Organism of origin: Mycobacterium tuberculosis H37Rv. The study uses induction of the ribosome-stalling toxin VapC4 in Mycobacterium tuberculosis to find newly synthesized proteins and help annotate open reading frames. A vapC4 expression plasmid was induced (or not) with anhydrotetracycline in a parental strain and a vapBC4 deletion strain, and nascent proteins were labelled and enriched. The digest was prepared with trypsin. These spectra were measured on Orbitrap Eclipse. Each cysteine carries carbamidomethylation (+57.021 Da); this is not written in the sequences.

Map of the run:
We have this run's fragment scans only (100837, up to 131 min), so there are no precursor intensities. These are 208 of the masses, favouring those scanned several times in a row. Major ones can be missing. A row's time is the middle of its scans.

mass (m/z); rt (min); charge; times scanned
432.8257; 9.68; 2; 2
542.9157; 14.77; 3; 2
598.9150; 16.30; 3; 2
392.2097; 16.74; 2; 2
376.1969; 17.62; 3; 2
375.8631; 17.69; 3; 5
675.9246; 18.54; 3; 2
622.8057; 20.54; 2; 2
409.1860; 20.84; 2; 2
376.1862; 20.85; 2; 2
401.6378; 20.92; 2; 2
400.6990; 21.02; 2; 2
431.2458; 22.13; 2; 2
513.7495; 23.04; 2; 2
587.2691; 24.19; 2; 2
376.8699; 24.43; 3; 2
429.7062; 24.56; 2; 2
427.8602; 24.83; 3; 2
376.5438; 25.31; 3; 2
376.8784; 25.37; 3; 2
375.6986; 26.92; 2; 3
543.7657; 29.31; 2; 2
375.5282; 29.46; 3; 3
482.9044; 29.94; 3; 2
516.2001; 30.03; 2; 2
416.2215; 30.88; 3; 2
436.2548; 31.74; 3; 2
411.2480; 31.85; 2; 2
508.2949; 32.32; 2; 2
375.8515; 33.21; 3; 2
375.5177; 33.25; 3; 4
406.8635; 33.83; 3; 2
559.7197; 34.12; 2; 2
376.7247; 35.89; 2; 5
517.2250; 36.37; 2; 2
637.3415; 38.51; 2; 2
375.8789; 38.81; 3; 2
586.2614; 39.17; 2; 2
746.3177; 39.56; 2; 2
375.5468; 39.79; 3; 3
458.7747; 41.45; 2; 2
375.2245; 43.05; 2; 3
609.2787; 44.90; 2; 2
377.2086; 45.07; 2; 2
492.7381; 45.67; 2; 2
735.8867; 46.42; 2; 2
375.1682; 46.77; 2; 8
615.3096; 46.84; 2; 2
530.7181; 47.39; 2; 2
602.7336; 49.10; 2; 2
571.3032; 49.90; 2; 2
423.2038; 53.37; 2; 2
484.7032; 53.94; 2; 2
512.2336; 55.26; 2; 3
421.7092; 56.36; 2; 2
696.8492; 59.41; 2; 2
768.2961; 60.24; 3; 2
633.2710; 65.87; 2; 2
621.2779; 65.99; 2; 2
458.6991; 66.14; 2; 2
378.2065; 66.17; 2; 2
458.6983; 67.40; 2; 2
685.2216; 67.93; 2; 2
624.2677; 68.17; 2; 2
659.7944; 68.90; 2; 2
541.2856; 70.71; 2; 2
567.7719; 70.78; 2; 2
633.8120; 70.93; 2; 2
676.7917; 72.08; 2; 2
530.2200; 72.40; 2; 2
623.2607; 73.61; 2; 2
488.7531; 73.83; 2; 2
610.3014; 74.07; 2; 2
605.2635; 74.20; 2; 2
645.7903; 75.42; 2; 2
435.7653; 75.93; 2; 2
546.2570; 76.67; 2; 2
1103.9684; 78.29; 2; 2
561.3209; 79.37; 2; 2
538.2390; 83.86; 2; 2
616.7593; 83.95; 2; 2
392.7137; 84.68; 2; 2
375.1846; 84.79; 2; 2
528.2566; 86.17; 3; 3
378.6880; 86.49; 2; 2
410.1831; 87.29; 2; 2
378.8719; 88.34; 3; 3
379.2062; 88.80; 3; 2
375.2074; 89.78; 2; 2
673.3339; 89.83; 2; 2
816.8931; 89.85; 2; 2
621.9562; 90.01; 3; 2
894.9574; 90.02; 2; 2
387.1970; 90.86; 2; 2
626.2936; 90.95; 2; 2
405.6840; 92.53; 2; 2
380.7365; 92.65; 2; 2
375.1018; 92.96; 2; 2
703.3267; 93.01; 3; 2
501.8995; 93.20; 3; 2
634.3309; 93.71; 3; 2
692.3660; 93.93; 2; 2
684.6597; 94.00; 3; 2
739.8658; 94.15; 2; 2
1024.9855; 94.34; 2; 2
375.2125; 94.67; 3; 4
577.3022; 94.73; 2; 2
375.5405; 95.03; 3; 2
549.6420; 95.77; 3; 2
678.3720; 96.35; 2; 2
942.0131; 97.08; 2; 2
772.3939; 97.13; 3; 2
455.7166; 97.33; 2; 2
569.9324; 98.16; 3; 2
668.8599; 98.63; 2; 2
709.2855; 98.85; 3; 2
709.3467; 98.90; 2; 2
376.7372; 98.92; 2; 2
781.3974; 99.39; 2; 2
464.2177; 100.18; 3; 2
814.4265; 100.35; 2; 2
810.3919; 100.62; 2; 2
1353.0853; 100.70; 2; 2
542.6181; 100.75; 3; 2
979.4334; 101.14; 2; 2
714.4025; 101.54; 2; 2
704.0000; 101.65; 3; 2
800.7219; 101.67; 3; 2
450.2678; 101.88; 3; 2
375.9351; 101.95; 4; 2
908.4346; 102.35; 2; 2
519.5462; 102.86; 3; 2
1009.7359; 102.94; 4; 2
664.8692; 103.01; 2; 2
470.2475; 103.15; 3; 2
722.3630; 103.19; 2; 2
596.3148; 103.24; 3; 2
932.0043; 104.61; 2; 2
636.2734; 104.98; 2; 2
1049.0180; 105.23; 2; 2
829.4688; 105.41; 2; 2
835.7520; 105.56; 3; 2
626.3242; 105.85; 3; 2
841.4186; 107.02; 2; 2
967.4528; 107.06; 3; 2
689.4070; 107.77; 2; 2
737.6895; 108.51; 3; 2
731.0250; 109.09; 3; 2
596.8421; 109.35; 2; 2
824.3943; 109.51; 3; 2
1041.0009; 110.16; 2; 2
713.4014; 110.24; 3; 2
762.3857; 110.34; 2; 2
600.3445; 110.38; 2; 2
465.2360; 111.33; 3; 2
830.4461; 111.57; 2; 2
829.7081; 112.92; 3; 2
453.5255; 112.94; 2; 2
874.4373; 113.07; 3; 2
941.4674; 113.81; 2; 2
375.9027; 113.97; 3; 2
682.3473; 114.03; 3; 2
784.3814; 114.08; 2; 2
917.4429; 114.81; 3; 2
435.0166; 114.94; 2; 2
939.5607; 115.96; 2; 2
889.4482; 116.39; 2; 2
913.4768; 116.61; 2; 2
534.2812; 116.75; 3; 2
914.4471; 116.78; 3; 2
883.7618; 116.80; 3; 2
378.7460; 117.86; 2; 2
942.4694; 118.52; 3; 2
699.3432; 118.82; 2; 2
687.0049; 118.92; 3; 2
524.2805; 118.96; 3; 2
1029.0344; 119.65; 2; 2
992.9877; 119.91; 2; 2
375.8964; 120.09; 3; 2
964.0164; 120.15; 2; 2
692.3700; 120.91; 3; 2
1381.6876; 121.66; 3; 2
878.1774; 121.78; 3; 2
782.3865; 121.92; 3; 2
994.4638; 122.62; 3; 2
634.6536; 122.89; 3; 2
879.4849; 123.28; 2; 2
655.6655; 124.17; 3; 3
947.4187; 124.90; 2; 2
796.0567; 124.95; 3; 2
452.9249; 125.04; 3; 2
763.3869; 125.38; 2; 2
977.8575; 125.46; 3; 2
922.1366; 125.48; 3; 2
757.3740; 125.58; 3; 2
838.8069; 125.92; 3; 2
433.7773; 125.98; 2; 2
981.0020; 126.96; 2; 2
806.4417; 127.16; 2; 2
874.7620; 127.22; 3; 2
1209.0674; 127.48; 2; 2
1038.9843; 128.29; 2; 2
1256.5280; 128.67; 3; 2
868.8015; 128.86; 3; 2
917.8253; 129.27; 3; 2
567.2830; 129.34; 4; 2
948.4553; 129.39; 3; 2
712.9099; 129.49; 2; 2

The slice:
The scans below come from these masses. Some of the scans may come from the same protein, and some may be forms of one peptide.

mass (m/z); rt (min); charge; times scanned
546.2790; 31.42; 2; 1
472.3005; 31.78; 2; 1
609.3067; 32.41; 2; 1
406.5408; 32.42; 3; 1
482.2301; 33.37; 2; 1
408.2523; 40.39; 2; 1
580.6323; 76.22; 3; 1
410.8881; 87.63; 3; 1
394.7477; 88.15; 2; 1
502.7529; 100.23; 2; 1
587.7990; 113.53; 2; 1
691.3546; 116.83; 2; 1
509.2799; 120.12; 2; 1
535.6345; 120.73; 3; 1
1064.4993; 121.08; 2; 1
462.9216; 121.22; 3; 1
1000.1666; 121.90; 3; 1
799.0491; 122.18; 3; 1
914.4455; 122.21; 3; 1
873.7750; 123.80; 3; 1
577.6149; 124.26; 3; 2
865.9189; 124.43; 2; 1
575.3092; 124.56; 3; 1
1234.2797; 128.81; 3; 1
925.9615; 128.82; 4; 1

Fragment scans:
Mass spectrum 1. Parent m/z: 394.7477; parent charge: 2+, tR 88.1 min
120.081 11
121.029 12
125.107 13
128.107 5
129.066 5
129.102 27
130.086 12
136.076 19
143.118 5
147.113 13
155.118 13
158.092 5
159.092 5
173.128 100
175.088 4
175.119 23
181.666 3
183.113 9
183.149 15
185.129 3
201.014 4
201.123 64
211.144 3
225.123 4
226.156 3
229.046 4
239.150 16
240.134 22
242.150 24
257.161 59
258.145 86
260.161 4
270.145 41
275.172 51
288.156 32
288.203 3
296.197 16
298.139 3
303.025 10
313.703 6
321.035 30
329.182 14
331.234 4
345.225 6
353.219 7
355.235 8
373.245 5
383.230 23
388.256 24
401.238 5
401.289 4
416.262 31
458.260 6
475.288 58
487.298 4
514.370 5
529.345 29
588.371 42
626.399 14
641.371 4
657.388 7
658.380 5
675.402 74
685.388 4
Interpreted peaks: 147.113 = y1 | 275.172 = y2 | 388.256 = y3 | 475.288 = y4 | 588.371 = y5 | 675.402 = y6 | 201.123 = b2 | 401.238 = b4 | 129.102 = y1-H2O | 130.086 = y1-NH3 | 257.161 = y2-H2O | 258.145 = y2-NH3 | 458.260 = y4-NH3 | 657.388 = y6-H2O | 658.380 = y6-NH3 | 183.113 = b2-H2O | 296.197 = b3-H2O | 383.230 = b4-H2O | 173.128 = a2 | 373.245 = a4 | 242.150 = int(IQ) | 270.145 = int(SLS-H2O) | 288.156 = int(SLS) | 329.182 = int(SIQ)
Candidate: LSLSIQK (99%)

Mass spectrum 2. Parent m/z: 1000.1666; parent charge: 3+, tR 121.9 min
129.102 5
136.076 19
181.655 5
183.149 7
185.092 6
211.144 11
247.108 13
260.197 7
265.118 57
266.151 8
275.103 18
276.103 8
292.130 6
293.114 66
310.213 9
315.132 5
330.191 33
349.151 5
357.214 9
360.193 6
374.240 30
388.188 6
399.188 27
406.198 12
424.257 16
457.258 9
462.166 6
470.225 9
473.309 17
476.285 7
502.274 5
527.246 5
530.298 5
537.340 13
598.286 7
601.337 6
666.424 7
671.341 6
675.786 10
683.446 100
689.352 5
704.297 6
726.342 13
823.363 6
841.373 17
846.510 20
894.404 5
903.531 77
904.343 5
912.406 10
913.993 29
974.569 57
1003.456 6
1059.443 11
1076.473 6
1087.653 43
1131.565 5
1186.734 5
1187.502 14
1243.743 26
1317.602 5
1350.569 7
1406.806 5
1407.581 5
Interpreted peaks: 260.197 = y2 | 374.240 = y3 | 473.309 = y4 | 683.446 = y6 | 846.510 = y7 | 903.531 = y8 | 974.569 = y9 | 1087.653 = y10 | 1243.743 = y12 | 1406.806 = y13 | 293.114 = b2 | 406.198 = b3 | 689.352 = b6 | 1317.602 = b13 | 129.102 = y1-H2O | 357.214 = y3-NH3 | 666.424 = y6-NH3 | 275.103 = b2-H2O | 388.188 = b3-H2O | 671.341 = b6-H2O | 265.118 = a2 | 183.149 = int(IP-CO) | 185.092 = int(PS) | 211.144 = int(IP) | 276.103 = int(M(+15.99)Q) | 292.130 = int(QY) | 310.213 = int(PLV) | 315.132 = int(AQD) | 349.151 = int(QYG) | 399.188 = int(PSVD) | 424.257 = int(PLVN) | 462.166 = int(QDAM(+15.99)) | 470.225 = int(PSVDA) | 527.246 = int(PSVDAG) | 537.340 = int(PLVNL) | 136.076 = immonium Y
Candidate: EYIPSVDAGAQDAM(+15.99)QYGVLAGYPLVNLK (99%)

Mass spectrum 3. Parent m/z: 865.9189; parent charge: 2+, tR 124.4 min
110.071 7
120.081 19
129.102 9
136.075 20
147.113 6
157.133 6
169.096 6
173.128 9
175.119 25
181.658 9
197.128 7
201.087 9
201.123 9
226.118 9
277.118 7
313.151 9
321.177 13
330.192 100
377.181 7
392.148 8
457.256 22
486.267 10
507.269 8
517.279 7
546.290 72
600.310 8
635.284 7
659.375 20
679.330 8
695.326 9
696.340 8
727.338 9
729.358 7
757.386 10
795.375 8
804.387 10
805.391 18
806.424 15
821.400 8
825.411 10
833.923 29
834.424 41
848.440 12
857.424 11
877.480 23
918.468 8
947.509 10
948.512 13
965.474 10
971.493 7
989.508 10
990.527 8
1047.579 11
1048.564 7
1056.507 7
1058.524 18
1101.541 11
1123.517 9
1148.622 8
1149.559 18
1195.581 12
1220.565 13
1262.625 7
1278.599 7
Interpreted peaks: 175.119 = y1 | 486.267 = y4 | 600.310 = y5 | 729.358 = y6 | 971.493 = y8 | 1058.524 = y9 | 1195.581 = y10 | 833.923 = precursor-CH4SO++ | 110.071 = immonium H | 120.081 = immonium F | 834.424 = precursor-CH4SO++ iso1
Candidate: LFQM(+15.99)HSNKENPVDR (90%)
Looks chimeric with: EAVDFELPAPGSYATGIAFLPQSSK [z=3] - 147.113 = y1 | 201.087 = b2 | 321.177 = y3 | 546.290 = y5 | 659.375 = y6 | 877.480 = y8 | 1047.579 = y10

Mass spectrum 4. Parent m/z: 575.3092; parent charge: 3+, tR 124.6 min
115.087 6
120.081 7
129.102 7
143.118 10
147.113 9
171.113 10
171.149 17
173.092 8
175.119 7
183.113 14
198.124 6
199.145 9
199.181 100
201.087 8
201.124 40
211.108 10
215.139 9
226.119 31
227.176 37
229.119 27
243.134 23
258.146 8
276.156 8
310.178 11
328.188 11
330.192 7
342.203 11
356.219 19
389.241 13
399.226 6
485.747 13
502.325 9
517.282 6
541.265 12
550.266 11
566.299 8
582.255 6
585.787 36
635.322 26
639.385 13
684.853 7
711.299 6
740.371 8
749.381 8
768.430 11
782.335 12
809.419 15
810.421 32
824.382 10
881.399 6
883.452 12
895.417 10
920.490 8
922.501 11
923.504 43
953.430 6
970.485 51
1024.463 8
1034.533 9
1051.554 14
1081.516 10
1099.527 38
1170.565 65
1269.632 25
Interpreted peaks: 147.113 = y1 | 276.156 = y2 | 389.241 = y3 | 502.325 = y4 | 639.385 = y5 | 768.430 = y6 | 883.452 = y7 | 970.485 = y8 | 485.747 = y8++ | 1099.527 = y9 | 550.266 = y9++ | 1170.565 = y10 | 585.787 = y10++ | 1269.632 = y11 | 635.322 = y11++ | 684.853 = y12++ | 749.381 = y13++ | 227.176 = b2 | 356.219 = b3 | 129.102 = y1-H2O | 258.146 = y2-H2O | 1081.516 = y9-H2O | 541.265 = y9-H2O++ | 740.371 = y13-H2O++ | 199.181 = a2 | 143.118 = int(VA-CO) | 171.113 = int(VA) | 171.149 = int(VV-CO) | 173.092 = int(AE-CO) | 199.145 = int(VV) | 201.087 = int(AE) | 201.124 = int(EV-CO) | 211.108 = int(EV-H2O) | 215.139 = int(LE-CO) | 229.119 = int(EV) | 243.134 = int(LE) | 310.178 = int(EVV-H2O) | 328.188 = int(EVV) | 342.203 = int(LEV) | 399.226 = int(EVVA)
Candidate: LLEVVAESDEHLLEK (99%)

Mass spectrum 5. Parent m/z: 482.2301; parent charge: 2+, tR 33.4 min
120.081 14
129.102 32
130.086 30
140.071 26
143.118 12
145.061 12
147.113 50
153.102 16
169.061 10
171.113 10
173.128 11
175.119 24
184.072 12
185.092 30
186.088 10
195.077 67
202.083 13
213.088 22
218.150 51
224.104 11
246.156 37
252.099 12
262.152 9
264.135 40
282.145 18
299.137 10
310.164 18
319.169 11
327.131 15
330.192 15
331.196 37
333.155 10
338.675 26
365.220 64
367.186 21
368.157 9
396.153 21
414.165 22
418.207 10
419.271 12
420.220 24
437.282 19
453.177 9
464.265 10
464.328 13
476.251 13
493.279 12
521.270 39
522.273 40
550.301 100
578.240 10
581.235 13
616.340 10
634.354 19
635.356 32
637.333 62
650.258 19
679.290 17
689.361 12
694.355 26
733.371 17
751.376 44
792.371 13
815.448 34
Interpreted peaks: 147.113 = y1 | 218.150 = y2 | 365.220 = y3 | 493.279 = y4 | 550.301 = y5 | 637.333 = y6 | 319.169 = y6++ | 694.355 = y7 | 751.376 = y8 | 213.088 = b2 | 327.131 = b4 | 414.165 = b5 | 129.102 = y1-H2O | 130.086 = y1-NH3 | 476.251 = y4-NH3 | 310.164 = y6-H2O++ | 338.675 = y7-H2O++ | 733.371 = y8-H2O | 367.186 = y8-H2O++ | 418.207 = y9-NH3++ | 195.077 = b2-H2O | 252.099 = b3-H2O | 396.153 = b5-H2O | 453.177 = b6-H2O | 581.235 = b7-H2O | 185.092 = a2 | 299.137 = a4 | 145.061 = int(GS) | 184.072 = int(GGS-H2O) | 186.088 = int(GQ) | 202.083 = int(GGS) | 333.155 = int(GQF) | 120.081 = immonium F
Candidate: (-17.03)-QTGGSGQFAK (99%)

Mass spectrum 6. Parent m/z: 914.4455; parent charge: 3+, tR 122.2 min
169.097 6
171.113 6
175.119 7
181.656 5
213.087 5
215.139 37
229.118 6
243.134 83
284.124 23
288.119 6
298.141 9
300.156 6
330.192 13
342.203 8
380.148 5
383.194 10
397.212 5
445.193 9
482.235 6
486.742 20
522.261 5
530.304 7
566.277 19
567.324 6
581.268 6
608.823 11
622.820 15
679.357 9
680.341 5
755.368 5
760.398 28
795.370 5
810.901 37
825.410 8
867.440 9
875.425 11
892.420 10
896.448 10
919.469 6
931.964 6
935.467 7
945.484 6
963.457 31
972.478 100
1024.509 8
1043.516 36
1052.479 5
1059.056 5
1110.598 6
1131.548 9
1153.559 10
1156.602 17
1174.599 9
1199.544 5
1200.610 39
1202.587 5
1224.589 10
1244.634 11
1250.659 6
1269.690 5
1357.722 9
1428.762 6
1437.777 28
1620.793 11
Interpreted peaks: 567.324 = y4 | 825.410 = y6 | 896.448 = y7 | 1024.509 = y8 | 1153.559 = y9 | 1224.589 = y10 | 1620.793 = y14 | 810.901 = y14++ | 867.440 = y15++ | 931.964 = y16++ | 171.113 = b2 | 300.156 = b3 | 383.194 = b4-H2O | 284.124 = int(PAD) | 288.119 = int(GET) | 380.148 = int(TYD) | 397.212 = int(IPAD) | 445.193 = int(DTVE)
Candidate: LGETYDTVEIPADLAEQAEEYRTK (90%)
Looks chimeric with: LEVPADVEGVSHAPALLAPDTENAAVR [z=3] - 175.119 = y1 | 243.134 = b2 | 342.203 = b3 | 530.304 = y5 | 760.398 = y7 | 875.425 = y8 | 972.478 = y9 | 1043.516 = y10 | 1156.602 = y11 | 1269.690 = y12 | 1437.777 = y14

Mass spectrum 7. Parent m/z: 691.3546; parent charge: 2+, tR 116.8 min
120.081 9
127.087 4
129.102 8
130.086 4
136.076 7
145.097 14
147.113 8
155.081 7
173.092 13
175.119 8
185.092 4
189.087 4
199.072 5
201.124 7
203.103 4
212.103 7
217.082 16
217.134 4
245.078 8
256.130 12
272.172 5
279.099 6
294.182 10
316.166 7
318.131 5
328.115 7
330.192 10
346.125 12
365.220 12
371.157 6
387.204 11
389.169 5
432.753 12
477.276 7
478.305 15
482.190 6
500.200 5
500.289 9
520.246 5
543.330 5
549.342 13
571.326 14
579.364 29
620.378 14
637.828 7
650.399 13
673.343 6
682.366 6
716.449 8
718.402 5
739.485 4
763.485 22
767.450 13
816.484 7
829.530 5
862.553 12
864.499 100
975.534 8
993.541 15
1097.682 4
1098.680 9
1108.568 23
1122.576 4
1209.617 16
Interpreted peaks: 147.113 = y1 | 294.182 = y2 | 365.220 = y3 | 478.305 = y4 | 549.342 = y5 | 620.378 = y6 | 767.450 = y7 | 864.499 = y8 | 432.753 = y8++ | 993.541 = y9 | 1108.568 = y10 | 1209.617 = y11 | 173.092 = b2 | 389.169 = b4 | 129.102 = y1-H2O | 130.086 = y1-NH3 | 975.534 = y9-H2O | 155.081 = b2-H2O | 256.130 = b3-H2O | 371.157 = b4-H2O | 500.200 = b5-H2O | 145.097 = a2 | 185.092 = int(TT-H2O) | 189.087 = int(TD-CO) | 199.072 = int(TD-H2O) | 203.103 = int(TT) | 217.082 = int(TD) | 245.078 = int(DE) | 316.166 = int(PFA) | 318.131 = int(TTD) | 328.115 = int(TDE-H2O) | 346.125 = int(TDE) | 387.204 = int(PFAA) | 500.289 = int(PFAAL) | 571.326 = int(PFAALA) | 120.081 = immonium F
Candidate: ATTDEPFAALAFK (99%)

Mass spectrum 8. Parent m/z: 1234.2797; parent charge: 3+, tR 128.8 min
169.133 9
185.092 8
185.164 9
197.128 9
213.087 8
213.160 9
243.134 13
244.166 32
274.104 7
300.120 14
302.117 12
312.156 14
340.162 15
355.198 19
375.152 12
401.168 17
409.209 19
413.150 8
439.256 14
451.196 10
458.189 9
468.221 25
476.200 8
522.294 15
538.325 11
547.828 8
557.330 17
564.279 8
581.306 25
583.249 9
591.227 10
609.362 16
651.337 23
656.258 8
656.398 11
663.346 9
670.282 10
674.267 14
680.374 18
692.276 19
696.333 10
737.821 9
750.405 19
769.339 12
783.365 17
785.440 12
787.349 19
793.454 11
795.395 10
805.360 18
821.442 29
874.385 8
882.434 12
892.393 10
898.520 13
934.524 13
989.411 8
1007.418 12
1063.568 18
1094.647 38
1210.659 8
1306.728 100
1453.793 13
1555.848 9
Interpreted peaks: 244.166 = y2 | 557.330 = y5 | 656.398 = y6 | 785.440 = y7 | 898.520 = y8 | 1094.647 = y10 | 547.828 = y10++ | 1306.728 = y12 | 1453.793 = y13 | 476.200 = b5 | 591.227 = b6 | 692.276 = b7 | 805.360 = b8 | 892.393 = b9 | 1007.418 = b10 | 355.198 = y3-H2O | 300.120 = b3-H2O | 401.168 = b4-H2O | 458.189 = b5-H2O | 674.267 = b7-H2O | 787.349 = b8-H2O | 874.385 = b9-H2O | 989.411 = b10-H2O | 169.133 = int(PV-CO) | 185.092 = int(DP-CO) | 185.164 = int(IV-CO) | 197.128 = int(PV) | 213.087 = int(DP) | 213.160 = int(IV) | 243.134 = int(LE) | 274.104 = int(TGD) | 312.156 = int(DPV) | 340.162 = int(PNQ) | 375.152 = int(TTGD) | 409.209 = int(PDPV) | 439.256 = int(PVIE) | 468.221 = int(PNQQ) | 522.294 = int(PDPVI) | 538.325 = int(PVIEV) | 581.306 = int(PNQQI) | 609.362 = int(PVIEVA) | 651.337 = int(PDPVIE) | 680.374 = int(PNQQIV)
Candidate: DTTTGDTLSDPNQQIVLESMTFPDPVIEVAIEPK (90%)

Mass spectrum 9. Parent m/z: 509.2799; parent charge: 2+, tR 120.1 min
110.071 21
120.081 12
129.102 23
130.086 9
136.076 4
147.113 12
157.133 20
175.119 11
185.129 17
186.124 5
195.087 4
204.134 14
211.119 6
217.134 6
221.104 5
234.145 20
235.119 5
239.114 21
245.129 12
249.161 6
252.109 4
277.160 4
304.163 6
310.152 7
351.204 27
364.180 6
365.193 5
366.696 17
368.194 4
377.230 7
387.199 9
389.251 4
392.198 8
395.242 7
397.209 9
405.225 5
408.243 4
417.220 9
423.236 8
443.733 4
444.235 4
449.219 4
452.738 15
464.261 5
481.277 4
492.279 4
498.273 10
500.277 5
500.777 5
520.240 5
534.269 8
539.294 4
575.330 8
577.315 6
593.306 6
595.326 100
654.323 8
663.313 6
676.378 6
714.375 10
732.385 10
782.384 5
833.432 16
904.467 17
Interpreted peaks: 147.113 = y1 | 204.134 = y2 | 351.204 = y3 | 498.273 = y4 | 595.326 = y5 | 732.385 = y6 | 366.696 = y6++ | 833.432 = y7 | 417.220 = y7++ | 904.467 = y8 | 452.738 = y8++ | 185.129 = b2 | 423.236 = b4 | 129.102 = y1-H2O | 130.086 = y1-NH3 | 186.124 = y2-H2O | 443.733 = y8-H2O++ | 405.225 = b4-H2O | 157.133 = a2 | 395.242 = a4 | 500.277 = precursor-H2O++ | 211.119 = int(TH-CO) | 217.134 = int(PF-CO) | 221.104 = int(TH-H2O) | 235.119 = int(HP) | 239.114 = int(TH) | 245.129 = int(PF) | 310.152 = int(ATH) | 392.198 = int(PFF) | 449.219 = int(PFFG) | 110.071 = immonium H | 120.081 = immonium F | 444.235 = y8-H2O++ iso1 | 500.777 = precursor-H2O++ iso1
Candidate: IATHPFFGK (99%)

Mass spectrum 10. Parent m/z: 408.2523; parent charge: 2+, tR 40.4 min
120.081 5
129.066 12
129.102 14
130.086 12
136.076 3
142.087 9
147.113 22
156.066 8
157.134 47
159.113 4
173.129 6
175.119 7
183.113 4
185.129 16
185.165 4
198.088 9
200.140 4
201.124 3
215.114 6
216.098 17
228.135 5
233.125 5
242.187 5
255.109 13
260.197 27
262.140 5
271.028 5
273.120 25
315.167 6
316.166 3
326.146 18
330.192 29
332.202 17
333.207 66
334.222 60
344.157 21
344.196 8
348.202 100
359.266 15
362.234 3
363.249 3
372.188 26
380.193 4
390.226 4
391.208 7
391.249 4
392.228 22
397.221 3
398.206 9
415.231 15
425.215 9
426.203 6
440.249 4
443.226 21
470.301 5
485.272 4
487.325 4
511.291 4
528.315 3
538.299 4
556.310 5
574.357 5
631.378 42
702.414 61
Interpreted peaks: 147.113 = y1 | 260.197 = y2 | 359.266 = y3 | 487.325 = y4 | 574.357 = y5 | 631.378 = y6 | 702.414 = y7 | 185.129 = b2 | 556.310 = b6 | 129.102 = y1-H2O | 130.086 = y1-NH3 | 242.187 = y2-H2O | 470.301 = y4-NH3 | 538.299 = b6-H2O | 157.134 = a2 | 528.315 = a6 | 198.088 = int(AGS-H2O) | 216.098 = int(AGS) | 255.109 = int(GSQ-H2O) | 273.120 = int(GSQ) | 315.167 = int(SQV) | 344.157 = int(AGSQ) | 372.188 = int(GSQV)
Candidate: IAGSQVLK (99%)

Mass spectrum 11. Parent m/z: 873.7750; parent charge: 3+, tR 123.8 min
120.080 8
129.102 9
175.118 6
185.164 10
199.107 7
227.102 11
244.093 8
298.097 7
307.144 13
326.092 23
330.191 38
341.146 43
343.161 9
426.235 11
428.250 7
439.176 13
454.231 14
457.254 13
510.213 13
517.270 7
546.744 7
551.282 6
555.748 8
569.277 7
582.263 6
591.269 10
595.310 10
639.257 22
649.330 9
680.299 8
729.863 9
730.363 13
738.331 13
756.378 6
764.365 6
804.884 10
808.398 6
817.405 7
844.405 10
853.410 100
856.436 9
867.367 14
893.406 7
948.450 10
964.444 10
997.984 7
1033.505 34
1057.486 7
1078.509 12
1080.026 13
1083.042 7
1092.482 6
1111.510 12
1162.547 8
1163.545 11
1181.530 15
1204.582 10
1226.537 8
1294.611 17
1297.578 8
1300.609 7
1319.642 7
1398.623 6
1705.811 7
Interpreted peaks: 175.118 = y1 | 808.398 = y6 | 1033.505 = y8 | 1162.547 = y9 | 1078.509 = b21++ | 1300.609 = y11-H2O | 185.164 = a2 | 120.080 = immonium F | 1163.545 = y9 iso1
Candidate: VLDGAVAVFDGKEGVEPQSEQVW(+3.99)R (35%)

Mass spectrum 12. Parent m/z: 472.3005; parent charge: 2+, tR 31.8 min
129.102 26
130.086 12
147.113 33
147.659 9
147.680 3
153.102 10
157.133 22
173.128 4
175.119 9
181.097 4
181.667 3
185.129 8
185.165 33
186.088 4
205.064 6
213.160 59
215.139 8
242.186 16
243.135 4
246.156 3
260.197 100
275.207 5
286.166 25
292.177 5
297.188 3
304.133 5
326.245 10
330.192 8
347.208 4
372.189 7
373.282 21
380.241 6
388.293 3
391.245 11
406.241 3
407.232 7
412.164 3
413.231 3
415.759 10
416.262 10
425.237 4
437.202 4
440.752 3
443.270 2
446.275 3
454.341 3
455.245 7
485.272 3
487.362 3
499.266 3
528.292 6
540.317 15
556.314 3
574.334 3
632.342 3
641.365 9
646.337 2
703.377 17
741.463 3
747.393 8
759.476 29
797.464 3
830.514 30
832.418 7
Relative to scan 10, the neutral mass is about 128.10 Da heavier. Shared peaks include that scan's b2, b6 and y1. Moved by the same mass: that scan's y2 to 388.293 (y3 here), y3 to 487.362 (y4 here), y6 to 759.476 (y7 here), y7 to 830.514 (y8 here).
Interpreted peaks: 147.113 = y1 | 275.207 = y2 | 388.293 = y3 | 487.362 = y4 | 759.476 = y7 | 380.241 = y7++ | 830.514 = y8 | 415.759 = y8++ | 185.129 = b2 | 556.314 = b6 | 129.102 = y1-H2O | 130.086 = y1-NH3 | 741.463 = y7-H2O | 157.133 = a2 | 372.189 = int(GSQV) | 416.262 = y8++ iso1
Candidate: IAGSQVLKK (99%)
Looks chimeric with: LEEQVTAR [z=2] - 175.119 = y1 | 243.135 = b2 | 246.156 = y2 | 347.208 = y3 | 446.275 = y4 | 574.334 = y5 | 703.377 = y6 | 832.418 = y7

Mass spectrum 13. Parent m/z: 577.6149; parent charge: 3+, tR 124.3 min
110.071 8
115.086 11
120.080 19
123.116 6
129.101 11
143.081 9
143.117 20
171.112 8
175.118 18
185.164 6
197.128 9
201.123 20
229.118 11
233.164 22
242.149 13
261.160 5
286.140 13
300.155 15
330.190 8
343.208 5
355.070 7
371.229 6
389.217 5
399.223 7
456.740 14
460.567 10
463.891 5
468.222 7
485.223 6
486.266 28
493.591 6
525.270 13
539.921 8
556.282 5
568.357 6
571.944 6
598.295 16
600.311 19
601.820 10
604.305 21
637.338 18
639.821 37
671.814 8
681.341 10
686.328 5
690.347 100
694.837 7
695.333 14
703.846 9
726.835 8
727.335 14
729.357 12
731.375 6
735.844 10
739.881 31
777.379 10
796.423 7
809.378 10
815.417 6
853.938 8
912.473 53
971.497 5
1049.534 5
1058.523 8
Same neutral mass as scan 3, at another charge and at about the same time. Recurring here: scan 3's y1, y4, y5, y6, y8 and y9.
Interpreted peaks: 175.118 = y1 | 486.266 = y4 | 600.311 = y5 | 729.357 = y6 | 971.497 = y8 | 1058.523 = y9 | 598.295 = y10++ | 735.844 = y12++ | 809.378 = y13++ | 539.921 = y13+++ | 261.160 = b2 | 389.217 = b3 | 671.814 = b11++ | 703.846 = y12-CH4SO++ | 726.835 = y12-H2O++ | 727.335 = y12-NH3++ | 777.379 = y13-CH4SO++ | 233.164 = a2 | 556.282 = precursor-CH4SO+++ | 571.944 = precursor-NH3+++ | 110.071 = immonium H | 120.080 = immonium F
Candidate: LFQM(+15.99)HSNKENPVDR (99%)

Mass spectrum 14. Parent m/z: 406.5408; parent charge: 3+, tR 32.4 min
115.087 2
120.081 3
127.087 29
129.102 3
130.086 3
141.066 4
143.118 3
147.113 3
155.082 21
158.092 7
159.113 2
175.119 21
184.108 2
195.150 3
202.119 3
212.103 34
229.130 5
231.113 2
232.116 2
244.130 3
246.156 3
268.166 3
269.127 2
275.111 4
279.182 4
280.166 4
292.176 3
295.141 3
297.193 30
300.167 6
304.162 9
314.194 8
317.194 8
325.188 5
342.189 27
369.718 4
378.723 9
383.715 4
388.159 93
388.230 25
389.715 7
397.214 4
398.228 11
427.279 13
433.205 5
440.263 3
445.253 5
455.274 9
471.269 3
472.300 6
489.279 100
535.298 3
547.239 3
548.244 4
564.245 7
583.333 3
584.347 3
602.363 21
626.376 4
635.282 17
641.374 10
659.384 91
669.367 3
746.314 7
Interpreted peaks: 175.119 = y1 | 304.162 = y2 | 433.205 = y3 | 564.245 = y4 | 635.282 = y5 | 342.189 = b3 | 455.274 = b4 | 583.333 = b5 | 158.092 = y1-NH3 | 746.314 = y6-NH3 | 314.194 = a3 | 427.279 = a4
Candidate: RGQIQAMEER (99%)
Looks chimeric with: GPGLTAAAR [z=2] - 155.082 = b2 | 212.103 = b3 | 246.156 = y2 | 317.194 = y3 | 325.188 = b4 | 388.230 = y4 | 489.279 = y5 | 602.363 = y6 | 659.384 = y7

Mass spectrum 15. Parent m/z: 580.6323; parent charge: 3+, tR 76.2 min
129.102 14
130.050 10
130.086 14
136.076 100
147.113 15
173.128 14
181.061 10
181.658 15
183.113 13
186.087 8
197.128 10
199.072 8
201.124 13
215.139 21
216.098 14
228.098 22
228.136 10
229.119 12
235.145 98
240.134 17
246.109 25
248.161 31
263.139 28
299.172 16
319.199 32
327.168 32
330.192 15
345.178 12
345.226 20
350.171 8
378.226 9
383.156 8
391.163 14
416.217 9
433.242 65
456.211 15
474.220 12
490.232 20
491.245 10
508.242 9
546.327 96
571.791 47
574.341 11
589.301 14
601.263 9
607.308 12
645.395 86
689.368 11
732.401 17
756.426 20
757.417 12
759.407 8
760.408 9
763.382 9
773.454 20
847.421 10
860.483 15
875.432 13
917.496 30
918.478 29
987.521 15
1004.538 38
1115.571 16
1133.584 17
Interpreted peaks: 147.113 = y1 | 248.161 = y2 | 319.199 = y3 | 433.242 = y4 | 546.327 = y5 | 645.395 = y6 | 773.454 = y7 | 860.483 = y8 | 1004.538 = y10 | 1133.584 = y11 | 263.139 = b2 | 350.171 = b3 | 508.242 = b5 | 607.308 = b6 | 129.102 = y1-H2O | 130.086 = y1-NH3 | 416.217 = y4-NH3 | 756.426 = y7-NH3 | 378.226 = y7-H2O++ | 987.521 = y10-NH3 | 1115.571 = y11-H2O | 490.232 = b5-H2O | 589.301 = b6-H2O | 235.145 = a2 | 173.128 = int(TV-CO) | 183.113 = int(TV-H2O) | 186.087 = int(NA) | 201.124 = int(TV) | 216.098 = int(SQ) | 228.098 = int(SGT-H2O) | 228.136 = int(QV) | 229.119 = int(VE) | 246.109 = int(SGT) | 299.172 = int(INA) | 345.178 = int(SGTV) | 136.076 = immonium Y
Candidate: VYSGTVESGSQVINATK (99%)

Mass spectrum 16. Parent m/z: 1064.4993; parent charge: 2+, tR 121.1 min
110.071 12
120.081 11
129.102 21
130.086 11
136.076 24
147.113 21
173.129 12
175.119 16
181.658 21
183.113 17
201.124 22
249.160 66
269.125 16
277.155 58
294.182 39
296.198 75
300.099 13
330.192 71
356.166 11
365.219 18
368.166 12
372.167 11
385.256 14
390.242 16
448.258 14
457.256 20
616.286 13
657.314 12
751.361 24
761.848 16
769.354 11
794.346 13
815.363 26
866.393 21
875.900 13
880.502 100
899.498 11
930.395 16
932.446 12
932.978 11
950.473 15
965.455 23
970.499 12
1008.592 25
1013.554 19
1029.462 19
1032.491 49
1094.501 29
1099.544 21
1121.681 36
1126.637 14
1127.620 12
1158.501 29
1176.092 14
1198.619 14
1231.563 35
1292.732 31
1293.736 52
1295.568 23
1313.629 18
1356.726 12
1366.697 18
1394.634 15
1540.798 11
Interpreted peaks: 147.113 = y1 | 294.182 = y2 | 365.219 = y3 | 815.363 = y7 | 930.395 = y8 | 1029.462 = y9 | 1158.501 = y10 | 1295.568 = y11 | 201.124 = b2 | 970.499 = b9 | 1099.544 = b10 | 1198.619 = b11 | 1313.629 = b12 | 129.102 = y1-H2O | 130.086 = y1-NH3 | 277.155 = y2-NH3 | 448.258 = y4-CH4SO | 751.361 = y7-CH4SO | 866.393 = y8-CH4SO | 965.455 = y9-CH4SO | 1094.501 = y10-CH4SO | 1231.563 = y11-CH4SO | 1394.634 = y12-CH4SO | 183.113 = b2-H2O | 296.198 = b3-H2O | 173.129 = a2 | 372.167 = int(AYH) | 110.071 = immonium H | 120.081 = immonium F | 136.076 = immonium Y
Candidate: VTLLDGAYHEVDSSEM(+15.99)AFK (99%)
Looks chimeric with: YIIAPNGLSQGDVVESGANADIKPGNNLPLR [z=3] - 175.119 = y1 | 385.256 = y3 | 390.242 = b3 | 880.502 = y8 | 1008.592 = y9 | 1121.681 = y10

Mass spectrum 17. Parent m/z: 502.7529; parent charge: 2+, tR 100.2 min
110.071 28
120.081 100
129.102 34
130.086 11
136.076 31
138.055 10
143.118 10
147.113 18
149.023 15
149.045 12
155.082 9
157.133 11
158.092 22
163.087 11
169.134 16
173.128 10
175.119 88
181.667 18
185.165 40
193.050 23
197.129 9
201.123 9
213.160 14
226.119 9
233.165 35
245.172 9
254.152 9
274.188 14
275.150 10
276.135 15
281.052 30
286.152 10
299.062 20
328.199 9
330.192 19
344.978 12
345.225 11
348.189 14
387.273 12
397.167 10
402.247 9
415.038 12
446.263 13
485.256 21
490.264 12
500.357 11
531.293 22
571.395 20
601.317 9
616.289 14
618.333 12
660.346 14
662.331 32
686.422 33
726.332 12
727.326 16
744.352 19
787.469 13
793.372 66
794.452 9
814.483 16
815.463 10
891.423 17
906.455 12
Interpreted peaks: 147.113 = y1 | 348.189 = y3 | 616.289 = y5 | 891.423 = y7 | 744.352 = b6 | 129.102 = y1-H2O | 130.086 = y1-NH3 | 727.326 = b6-NH3 | 233.165 = a2 | 397.167 = int(QMH) | 110.071 = immonium H | 120.081 = immonium F
Candidate: LFQMHSNK (99%)

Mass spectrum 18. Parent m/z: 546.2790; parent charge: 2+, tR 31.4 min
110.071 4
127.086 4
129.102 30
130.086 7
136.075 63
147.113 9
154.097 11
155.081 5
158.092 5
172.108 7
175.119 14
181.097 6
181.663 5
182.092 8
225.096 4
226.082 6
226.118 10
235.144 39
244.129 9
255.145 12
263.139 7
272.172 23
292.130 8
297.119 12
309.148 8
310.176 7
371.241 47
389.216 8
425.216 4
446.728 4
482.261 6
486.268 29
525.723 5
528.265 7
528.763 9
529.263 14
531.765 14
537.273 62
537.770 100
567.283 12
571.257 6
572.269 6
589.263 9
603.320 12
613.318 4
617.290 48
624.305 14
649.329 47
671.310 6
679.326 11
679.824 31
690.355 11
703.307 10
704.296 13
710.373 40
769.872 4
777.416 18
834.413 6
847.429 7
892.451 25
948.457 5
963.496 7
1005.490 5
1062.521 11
Interpreted peaks: 175.119 = y1 | 272.172 = y2 | 371.241 = y3 | 486.268 = y4 | 649.329 = y5 | 777.416 = y6 | 389.216 = y6++ | 892.451 = y7 | 446.728 = y7++ | 963.496 = y8 | 158.092 = y1-NH3 | 255.145 = y2-NH3 | 182.092 = b2-H2O | 297.119 = b3-H2O | 425.216 = b4-H2O | 589.263 = b5-NH3 | 703.307 = b6-H2O | 704.296 = b6-NH3 | 172.108 = a2 | 537.273 = precursor-H2O++ | 537.770 = precursor-NH3++ | 244.129 = int(DK) | 136.075 = immonium Y
Candidate: QADKYDVPR (99%)
Looks chimeric with: VYQNAGGTHPTTTYK [z=3] - 147.113 = y1 | 263.139 = b2 | 310.176 = y2 | 613.318 = y5 | 710.373 = y6 | 847.429 = y7 | 1062.521 = y10

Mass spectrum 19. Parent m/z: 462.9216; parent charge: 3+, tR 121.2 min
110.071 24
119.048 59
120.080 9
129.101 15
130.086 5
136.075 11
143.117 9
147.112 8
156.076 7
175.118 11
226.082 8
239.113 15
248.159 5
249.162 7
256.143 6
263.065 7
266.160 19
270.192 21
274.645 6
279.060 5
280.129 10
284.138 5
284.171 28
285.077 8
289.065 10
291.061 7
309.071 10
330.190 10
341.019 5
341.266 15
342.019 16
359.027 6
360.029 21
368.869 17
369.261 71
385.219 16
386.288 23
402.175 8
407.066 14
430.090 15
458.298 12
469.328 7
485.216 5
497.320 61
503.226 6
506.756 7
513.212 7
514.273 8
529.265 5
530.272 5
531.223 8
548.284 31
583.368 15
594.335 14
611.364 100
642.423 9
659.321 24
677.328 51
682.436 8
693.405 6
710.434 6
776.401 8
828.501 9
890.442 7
Interpreted peaks: 147.112 = y1 | 284.171 = y2 | 385.219 = y3 | 548.284 = y4 | 274.645 = y4++ | 677.328 = y5 | 776.401 = y6 | 890.442 = y7 | 270.192 = b2 | 369.261 = b3 | 497.320 = b4 | 249.162 = b4++ | 611.364 = b5 | 710.434 = b6 | 129.101 = y1-H2O | 130.086 = y1-NH3 | 266.160 = y2-H2O | 530.272 = y4-H2O | 659.321 = y5-H2O | 594.335 = b5-NH3 | 693.405 = b6-NH3 | 341.266 = a3 | 469.328 = a4 | 583.368 = a5 | 682.436 = a6 | 239.113 = int(TH) | 402.175 = int(YTH) | 531.223 = int(EYTH) | 110.071 = immonium H | 136.075 = immonium Y
Candidate: RLVQNVEYTHK (99%)

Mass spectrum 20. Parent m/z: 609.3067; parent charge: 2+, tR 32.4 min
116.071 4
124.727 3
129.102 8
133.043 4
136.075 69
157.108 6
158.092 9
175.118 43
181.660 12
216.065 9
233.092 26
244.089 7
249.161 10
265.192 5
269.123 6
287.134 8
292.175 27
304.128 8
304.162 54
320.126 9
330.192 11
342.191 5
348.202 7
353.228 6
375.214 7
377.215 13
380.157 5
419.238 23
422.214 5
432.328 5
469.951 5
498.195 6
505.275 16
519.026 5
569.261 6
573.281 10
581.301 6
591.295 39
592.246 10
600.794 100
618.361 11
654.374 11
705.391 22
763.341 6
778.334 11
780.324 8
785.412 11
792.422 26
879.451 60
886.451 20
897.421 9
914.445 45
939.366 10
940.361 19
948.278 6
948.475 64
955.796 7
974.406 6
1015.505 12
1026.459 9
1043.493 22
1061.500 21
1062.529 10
The same neutral mass as scan 14, at another charge and at about the same time. Shared peaks include that scan's b3, y1 and y2.
Interpreted peaks: 175.118 = y1 | 304.162 = y2 | 763.341 = y6 | 1061.500 = y9 | 342.191 = b3 | 654.374 = b6 | 785.412 = b7 | 914.445 = b8 | 1043.493 = b9 | 157.108 = y1-H2O | 158.092 = y1-NH3 | 287.134 = y2-NH3 | 897.421 = b8-NH3 | 1026.459 = b9-NH3 | 886.451 = a8 | 1015.505 = a9 | 600.794 = precursor-NH3++
Candidate: RGQIQAMEER (99%)

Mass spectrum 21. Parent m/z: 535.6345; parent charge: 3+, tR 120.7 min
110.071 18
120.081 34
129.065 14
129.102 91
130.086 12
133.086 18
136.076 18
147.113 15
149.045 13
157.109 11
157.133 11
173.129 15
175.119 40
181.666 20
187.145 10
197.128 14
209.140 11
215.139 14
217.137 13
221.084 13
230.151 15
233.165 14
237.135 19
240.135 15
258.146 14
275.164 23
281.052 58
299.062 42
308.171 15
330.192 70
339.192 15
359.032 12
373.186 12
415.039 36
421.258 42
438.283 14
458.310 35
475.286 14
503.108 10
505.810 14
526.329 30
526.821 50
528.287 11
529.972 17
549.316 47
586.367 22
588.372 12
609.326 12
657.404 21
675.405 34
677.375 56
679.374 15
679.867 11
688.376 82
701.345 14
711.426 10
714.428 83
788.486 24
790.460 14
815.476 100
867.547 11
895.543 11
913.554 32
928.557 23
Against scan 1, this peptide measures about 816.40 Da heavier. The peaks in common include that scan's y1, y4, y5 and y6.
Interpreted peaks: 147.113 = y1 | 475.286 = y4 | 588.372 = y5 | 675.405 = y6 | 788.486 = y7 | 688.376 = y12++ | 230.151 = b2 | 609.326 = b11++ | 129.102 = y1-H2O | 130.086 = y1-NH3 | 258.146 = y2-NH3 | 657.404 = y6-H2O | 679.374 = y12-H2O++ | 679.867 = y12-NH3++
Candidate: TKSDQEKLSLSIQK (99%)

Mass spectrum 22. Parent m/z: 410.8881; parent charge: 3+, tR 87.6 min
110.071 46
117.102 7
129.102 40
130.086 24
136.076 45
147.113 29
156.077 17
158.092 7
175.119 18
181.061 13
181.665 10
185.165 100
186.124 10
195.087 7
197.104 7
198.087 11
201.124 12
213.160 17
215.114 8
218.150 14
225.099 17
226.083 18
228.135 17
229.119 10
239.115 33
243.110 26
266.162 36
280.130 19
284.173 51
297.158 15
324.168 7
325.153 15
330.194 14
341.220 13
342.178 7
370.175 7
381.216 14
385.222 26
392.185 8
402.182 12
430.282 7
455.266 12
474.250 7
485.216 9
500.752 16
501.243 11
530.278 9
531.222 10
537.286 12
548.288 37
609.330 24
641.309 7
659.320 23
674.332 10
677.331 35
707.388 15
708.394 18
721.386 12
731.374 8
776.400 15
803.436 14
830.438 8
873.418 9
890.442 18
Relative to scan 19, this peptide measures about 156.10 Da lighter. Recurring here: scan 19's y1, y2, y3, y4, y5, y6 and y7. Shifted by that mass: that scan's b3 to 213.160 (b2 here), b4 to 341.220 (b3 here), b5 to 455.266 (b4 here).
Interpreted peaks: 147.113 = y1 | 284.173 = y2 | 385.222 = y3 | 548.288 = y4 | 677.331 = y5 | 776.400 = y6 | 890.442 = y7 | 213.160 = b2 | 341.220 = b3 | 455.266 = b4 | 129.102 = y1-H2O | 130.086 = y1-NH3 | 266.162 = y2-H2O | 530.278 = y4-H2O | 659.320 = y5-H2O | 873.418 = y7-NH3 | 500.752 = y8-H2O++ | 501.243 = y8-NH3++ | 185.165 = a2 | 201.124 = int(VE-CO) | 215.114 = int(QN-CO) | 228.135 = int(VQ) | 229.119 = int(VE) | 239.115 = int(TH) | 243.110 = int(QN) | 342.178 = int(VQN) | 392.185 = int(VEY) | 402.182 = int(YTH) | 531.222 = int(EYTH) | 110.071 = immonium H | 136.076 = immonium Y
Candidate: LVQNVEYTHK (99%)

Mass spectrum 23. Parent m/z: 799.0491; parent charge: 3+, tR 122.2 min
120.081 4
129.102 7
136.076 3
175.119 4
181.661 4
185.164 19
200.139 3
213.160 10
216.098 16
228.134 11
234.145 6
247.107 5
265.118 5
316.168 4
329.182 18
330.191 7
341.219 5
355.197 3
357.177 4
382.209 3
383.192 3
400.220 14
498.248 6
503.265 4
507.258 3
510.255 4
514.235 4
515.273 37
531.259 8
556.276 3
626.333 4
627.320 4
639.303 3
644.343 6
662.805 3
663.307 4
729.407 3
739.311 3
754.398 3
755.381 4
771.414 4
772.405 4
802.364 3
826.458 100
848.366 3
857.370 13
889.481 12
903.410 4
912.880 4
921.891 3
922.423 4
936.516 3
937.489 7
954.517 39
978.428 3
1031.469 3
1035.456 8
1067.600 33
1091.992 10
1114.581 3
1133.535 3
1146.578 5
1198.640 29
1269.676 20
Interpreted peaks: 234.145 = y2 | 510.255 = y4 | 639.303 = y5 | 802.364 = y6 | 903.410 = y7 | 1031.469 = y9 | 857.370 = y15++ | 921.891 = y16++ | 978.428 = y17++ | 1035.456 = y18++ | 1091.992 = y19++ | 213.160 = b2 | 129.102 = y1-H2O | 848.366 = y15-H2O++ | 912.880 = y16-H2O++ | 185.164 = a2 | 120.081 = immonium F | 136.076 = immonium Y
Candidate: VIINLEPFTGEEGATYEFESK with a sodium ion in place of a proton (+21.982 Da) (unlocalised) (90%)

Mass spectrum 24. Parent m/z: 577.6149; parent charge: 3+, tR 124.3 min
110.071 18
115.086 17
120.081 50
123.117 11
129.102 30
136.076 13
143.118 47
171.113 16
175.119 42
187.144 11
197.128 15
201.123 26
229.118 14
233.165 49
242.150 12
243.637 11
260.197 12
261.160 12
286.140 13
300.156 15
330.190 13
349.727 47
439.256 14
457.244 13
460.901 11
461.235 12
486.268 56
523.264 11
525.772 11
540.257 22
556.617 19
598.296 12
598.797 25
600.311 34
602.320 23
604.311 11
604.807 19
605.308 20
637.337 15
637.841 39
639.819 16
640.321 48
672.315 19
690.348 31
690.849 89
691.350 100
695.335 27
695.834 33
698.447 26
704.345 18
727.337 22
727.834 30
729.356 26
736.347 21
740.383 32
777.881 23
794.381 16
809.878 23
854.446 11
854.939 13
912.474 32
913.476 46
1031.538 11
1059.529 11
The same precursor as scan 13 and at about the same time. Recurring here: that scan's b2, y1, y4, y5, y6 and y10++.
Interpreted peaks: 175.119 = y1 | 486.268 = y4 | 243.637 = y4++ | 600.311 = y5 | 729.356 = y6 | 598.296 = y10++ | 261.160 = b2 | 233.165 = a2 | 110.071 = immonium H | 120.081 = immonium F
Candidate: LFQM(+15.99)HSNKENPVDR (90%)

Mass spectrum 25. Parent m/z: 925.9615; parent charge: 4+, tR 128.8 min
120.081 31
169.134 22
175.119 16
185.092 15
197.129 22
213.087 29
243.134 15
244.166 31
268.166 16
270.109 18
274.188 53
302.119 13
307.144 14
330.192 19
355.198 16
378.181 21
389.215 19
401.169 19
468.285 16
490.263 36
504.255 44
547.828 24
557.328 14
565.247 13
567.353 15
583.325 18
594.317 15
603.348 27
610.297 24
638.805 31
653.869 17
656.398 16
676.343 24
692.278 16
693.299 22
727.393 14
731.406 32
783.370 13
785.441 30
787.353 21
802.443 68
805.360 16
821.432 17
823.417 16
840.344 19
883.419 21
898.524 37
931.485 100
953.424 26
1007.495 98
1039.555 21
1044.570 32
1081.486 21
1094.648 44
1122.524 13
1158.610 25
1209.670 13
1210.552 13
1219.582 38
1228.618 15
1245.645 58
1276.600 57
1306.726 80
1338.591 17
The same neutral mass as scan 8, in a different charge state and at about the same time. Recurring here: scan 8's y2, y5, y6, y7, y8, y10, y10++ and y12.
Interpreted peaks: 244.166 = y2 | 557.328 = y5 | 656.398 = y6 | 785.441 = y7 | 898.524 = y8 | 1094.648 = y10 | 547.828 = y10++ | 1209.670 = y11 | 1306.726 = y12 | 653.869 = y12++ | 727.393 = y13++ | 692.278 = b7 | 805.360 = b8 | 355.198 = y3-H2O | 468.285 = y4-H2O | 401.169 = b4-H2O | 787.353 = b8-H2O | 120.081 = immonium F
Candidate: DTTTGDTLSDPNQQIVLESMTFPDPVIEVAIEPK (90%)
Looks chimeric with: VTPVAVFNGFAINGIGPDPSFGQIACK [z=3] - 307.144 = y2 | 378.181 = y3 | 567.353 = b6 | 676.343 = y6 | 823.417 = y7 | 1007.495 = y9 | 1122.524 = y10 | 1219.582 = y11 | 1276.600 = y12

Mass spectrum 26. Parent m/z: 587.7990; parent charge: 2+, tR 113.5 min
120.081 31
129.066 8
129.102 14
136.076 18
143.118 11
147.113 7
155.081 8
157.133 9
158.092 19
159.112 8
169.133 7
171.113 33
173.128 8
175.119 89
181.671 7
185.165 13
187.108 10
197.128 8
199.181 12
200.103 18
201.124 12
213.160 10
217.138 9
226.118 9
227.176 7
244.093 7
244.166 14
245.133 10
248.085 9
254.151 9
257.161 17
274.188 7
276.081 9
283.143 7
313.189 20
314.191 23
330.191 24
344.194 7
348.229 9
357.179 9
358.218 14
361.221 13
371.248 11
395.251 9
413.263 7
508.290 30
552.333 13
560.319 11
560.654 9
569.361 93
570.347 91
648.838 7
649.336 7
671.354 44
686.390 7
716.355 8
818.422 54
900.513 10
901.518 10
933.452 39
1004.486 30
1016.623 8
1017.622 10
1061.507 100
Interpreted peaks: 175.119 = y1 | 274.188 = y2 | 361.221 = y3 | 508.290 = y4 | 671.354 = y5 | 818.422 = y6 | 933.452 = y7 | 1004.486 = y8 | 1061.507 = y9 | 171.113 = b2 | 357.179 = b4 | 158.092 = y1-NH3 | 257.161 = y2-NH3 | 344.194 = y3-NH3 | 143.118 = a2 | 129.066 = int(GA) | 159.112 = int(SV-CO) | 187.108 = int(SV) | 244.093 = int(GAD) | 120.081 = immonium F | 136.076 = immonium Y
Candidate: IGADFYFSVR (99%)

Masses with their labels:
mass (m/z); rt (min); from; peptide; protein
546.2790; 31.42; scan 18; QADKYDVPR; fusA
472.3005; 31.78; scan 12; IAGSQVLKK; fusA
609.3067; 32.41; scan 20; RGQIQAMEER; fusA
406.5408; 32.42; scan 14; RGQIQAMEER; fusA
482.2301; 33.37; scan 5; (-17.03)-QTGGSGQFAK; fusA
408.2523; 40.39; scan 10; IAGSQVLK; fusA
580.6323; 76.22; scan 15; VYSGTVESGSQVINATK; fusA
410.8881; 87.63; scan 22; LVQNVEYTHK; fusA
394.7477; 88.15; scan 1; LSLSIQK; fusA
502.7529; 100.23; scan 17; LFQMHSNK; fusA
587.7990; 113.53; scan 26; IGADFYFSVR; fusA
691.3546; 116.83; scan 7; ATTDEPFAALAFK; fusA
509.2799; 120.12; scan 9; IATHPFFGK; fusA
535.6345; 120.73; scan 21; TKSDQEKLSLSIQK; fusA
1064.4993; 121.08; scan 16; VTLLDGAYHEVDSSEM(+15.99)AFK; fusA
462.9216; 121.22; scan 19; RLVQNVEYTHK; fusA
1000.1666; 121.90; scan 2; EYIPSVDAGAQDAM(+15.99)QYGVLAGYPLVNLK; fusA
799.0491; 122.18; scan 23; VIINLEPFTGEEGATYEFESK with a sodium ion in place of a proton (+21.982 Da) (unlocalised); fusA
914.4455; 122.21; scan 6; LGETYDTVEIPADLAEQAEEYRTK; fusA
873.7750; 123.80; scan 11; VLDGAVAVFDGKEGVEPQSEQVW(+3.99)R (only a guess); fusA, if the peptide is right
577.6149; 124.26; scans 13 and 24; LFQM(+15.99)HSNKENPVDR; fusA
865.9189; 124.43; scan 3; LFQM(+15.99)HSNKENPVDR; fusA
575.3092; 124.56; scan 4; LLEVVAESDEHLLEK; fusA
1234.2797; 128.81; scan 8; DTTTGDTLSDPNQQIVLESMTFPDPVIEVAIEPK; fusA
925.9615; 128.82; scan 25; DTTTGDTLSDPNQQIVLESMTFPDPVIEVAIEPK; fusA

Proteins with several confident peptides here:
- Scans 1, 2, 3, 4, 5, 6, 7, 8, 9, 10, 12, 13, 14, 15, 16, 17, 18, 19, 20, 21, 22, 23, 24, 25 and 26: 21 peptides of Elongation factor G (fusA, P9WNM7). These scans cover residues 125-133, 143-152, 195-233, 308-329, 335-351, 360-373, 387-434, 493-503, 505-535, 544-599 and 635-644 of its 701 residues. Scan 11 may belong here too.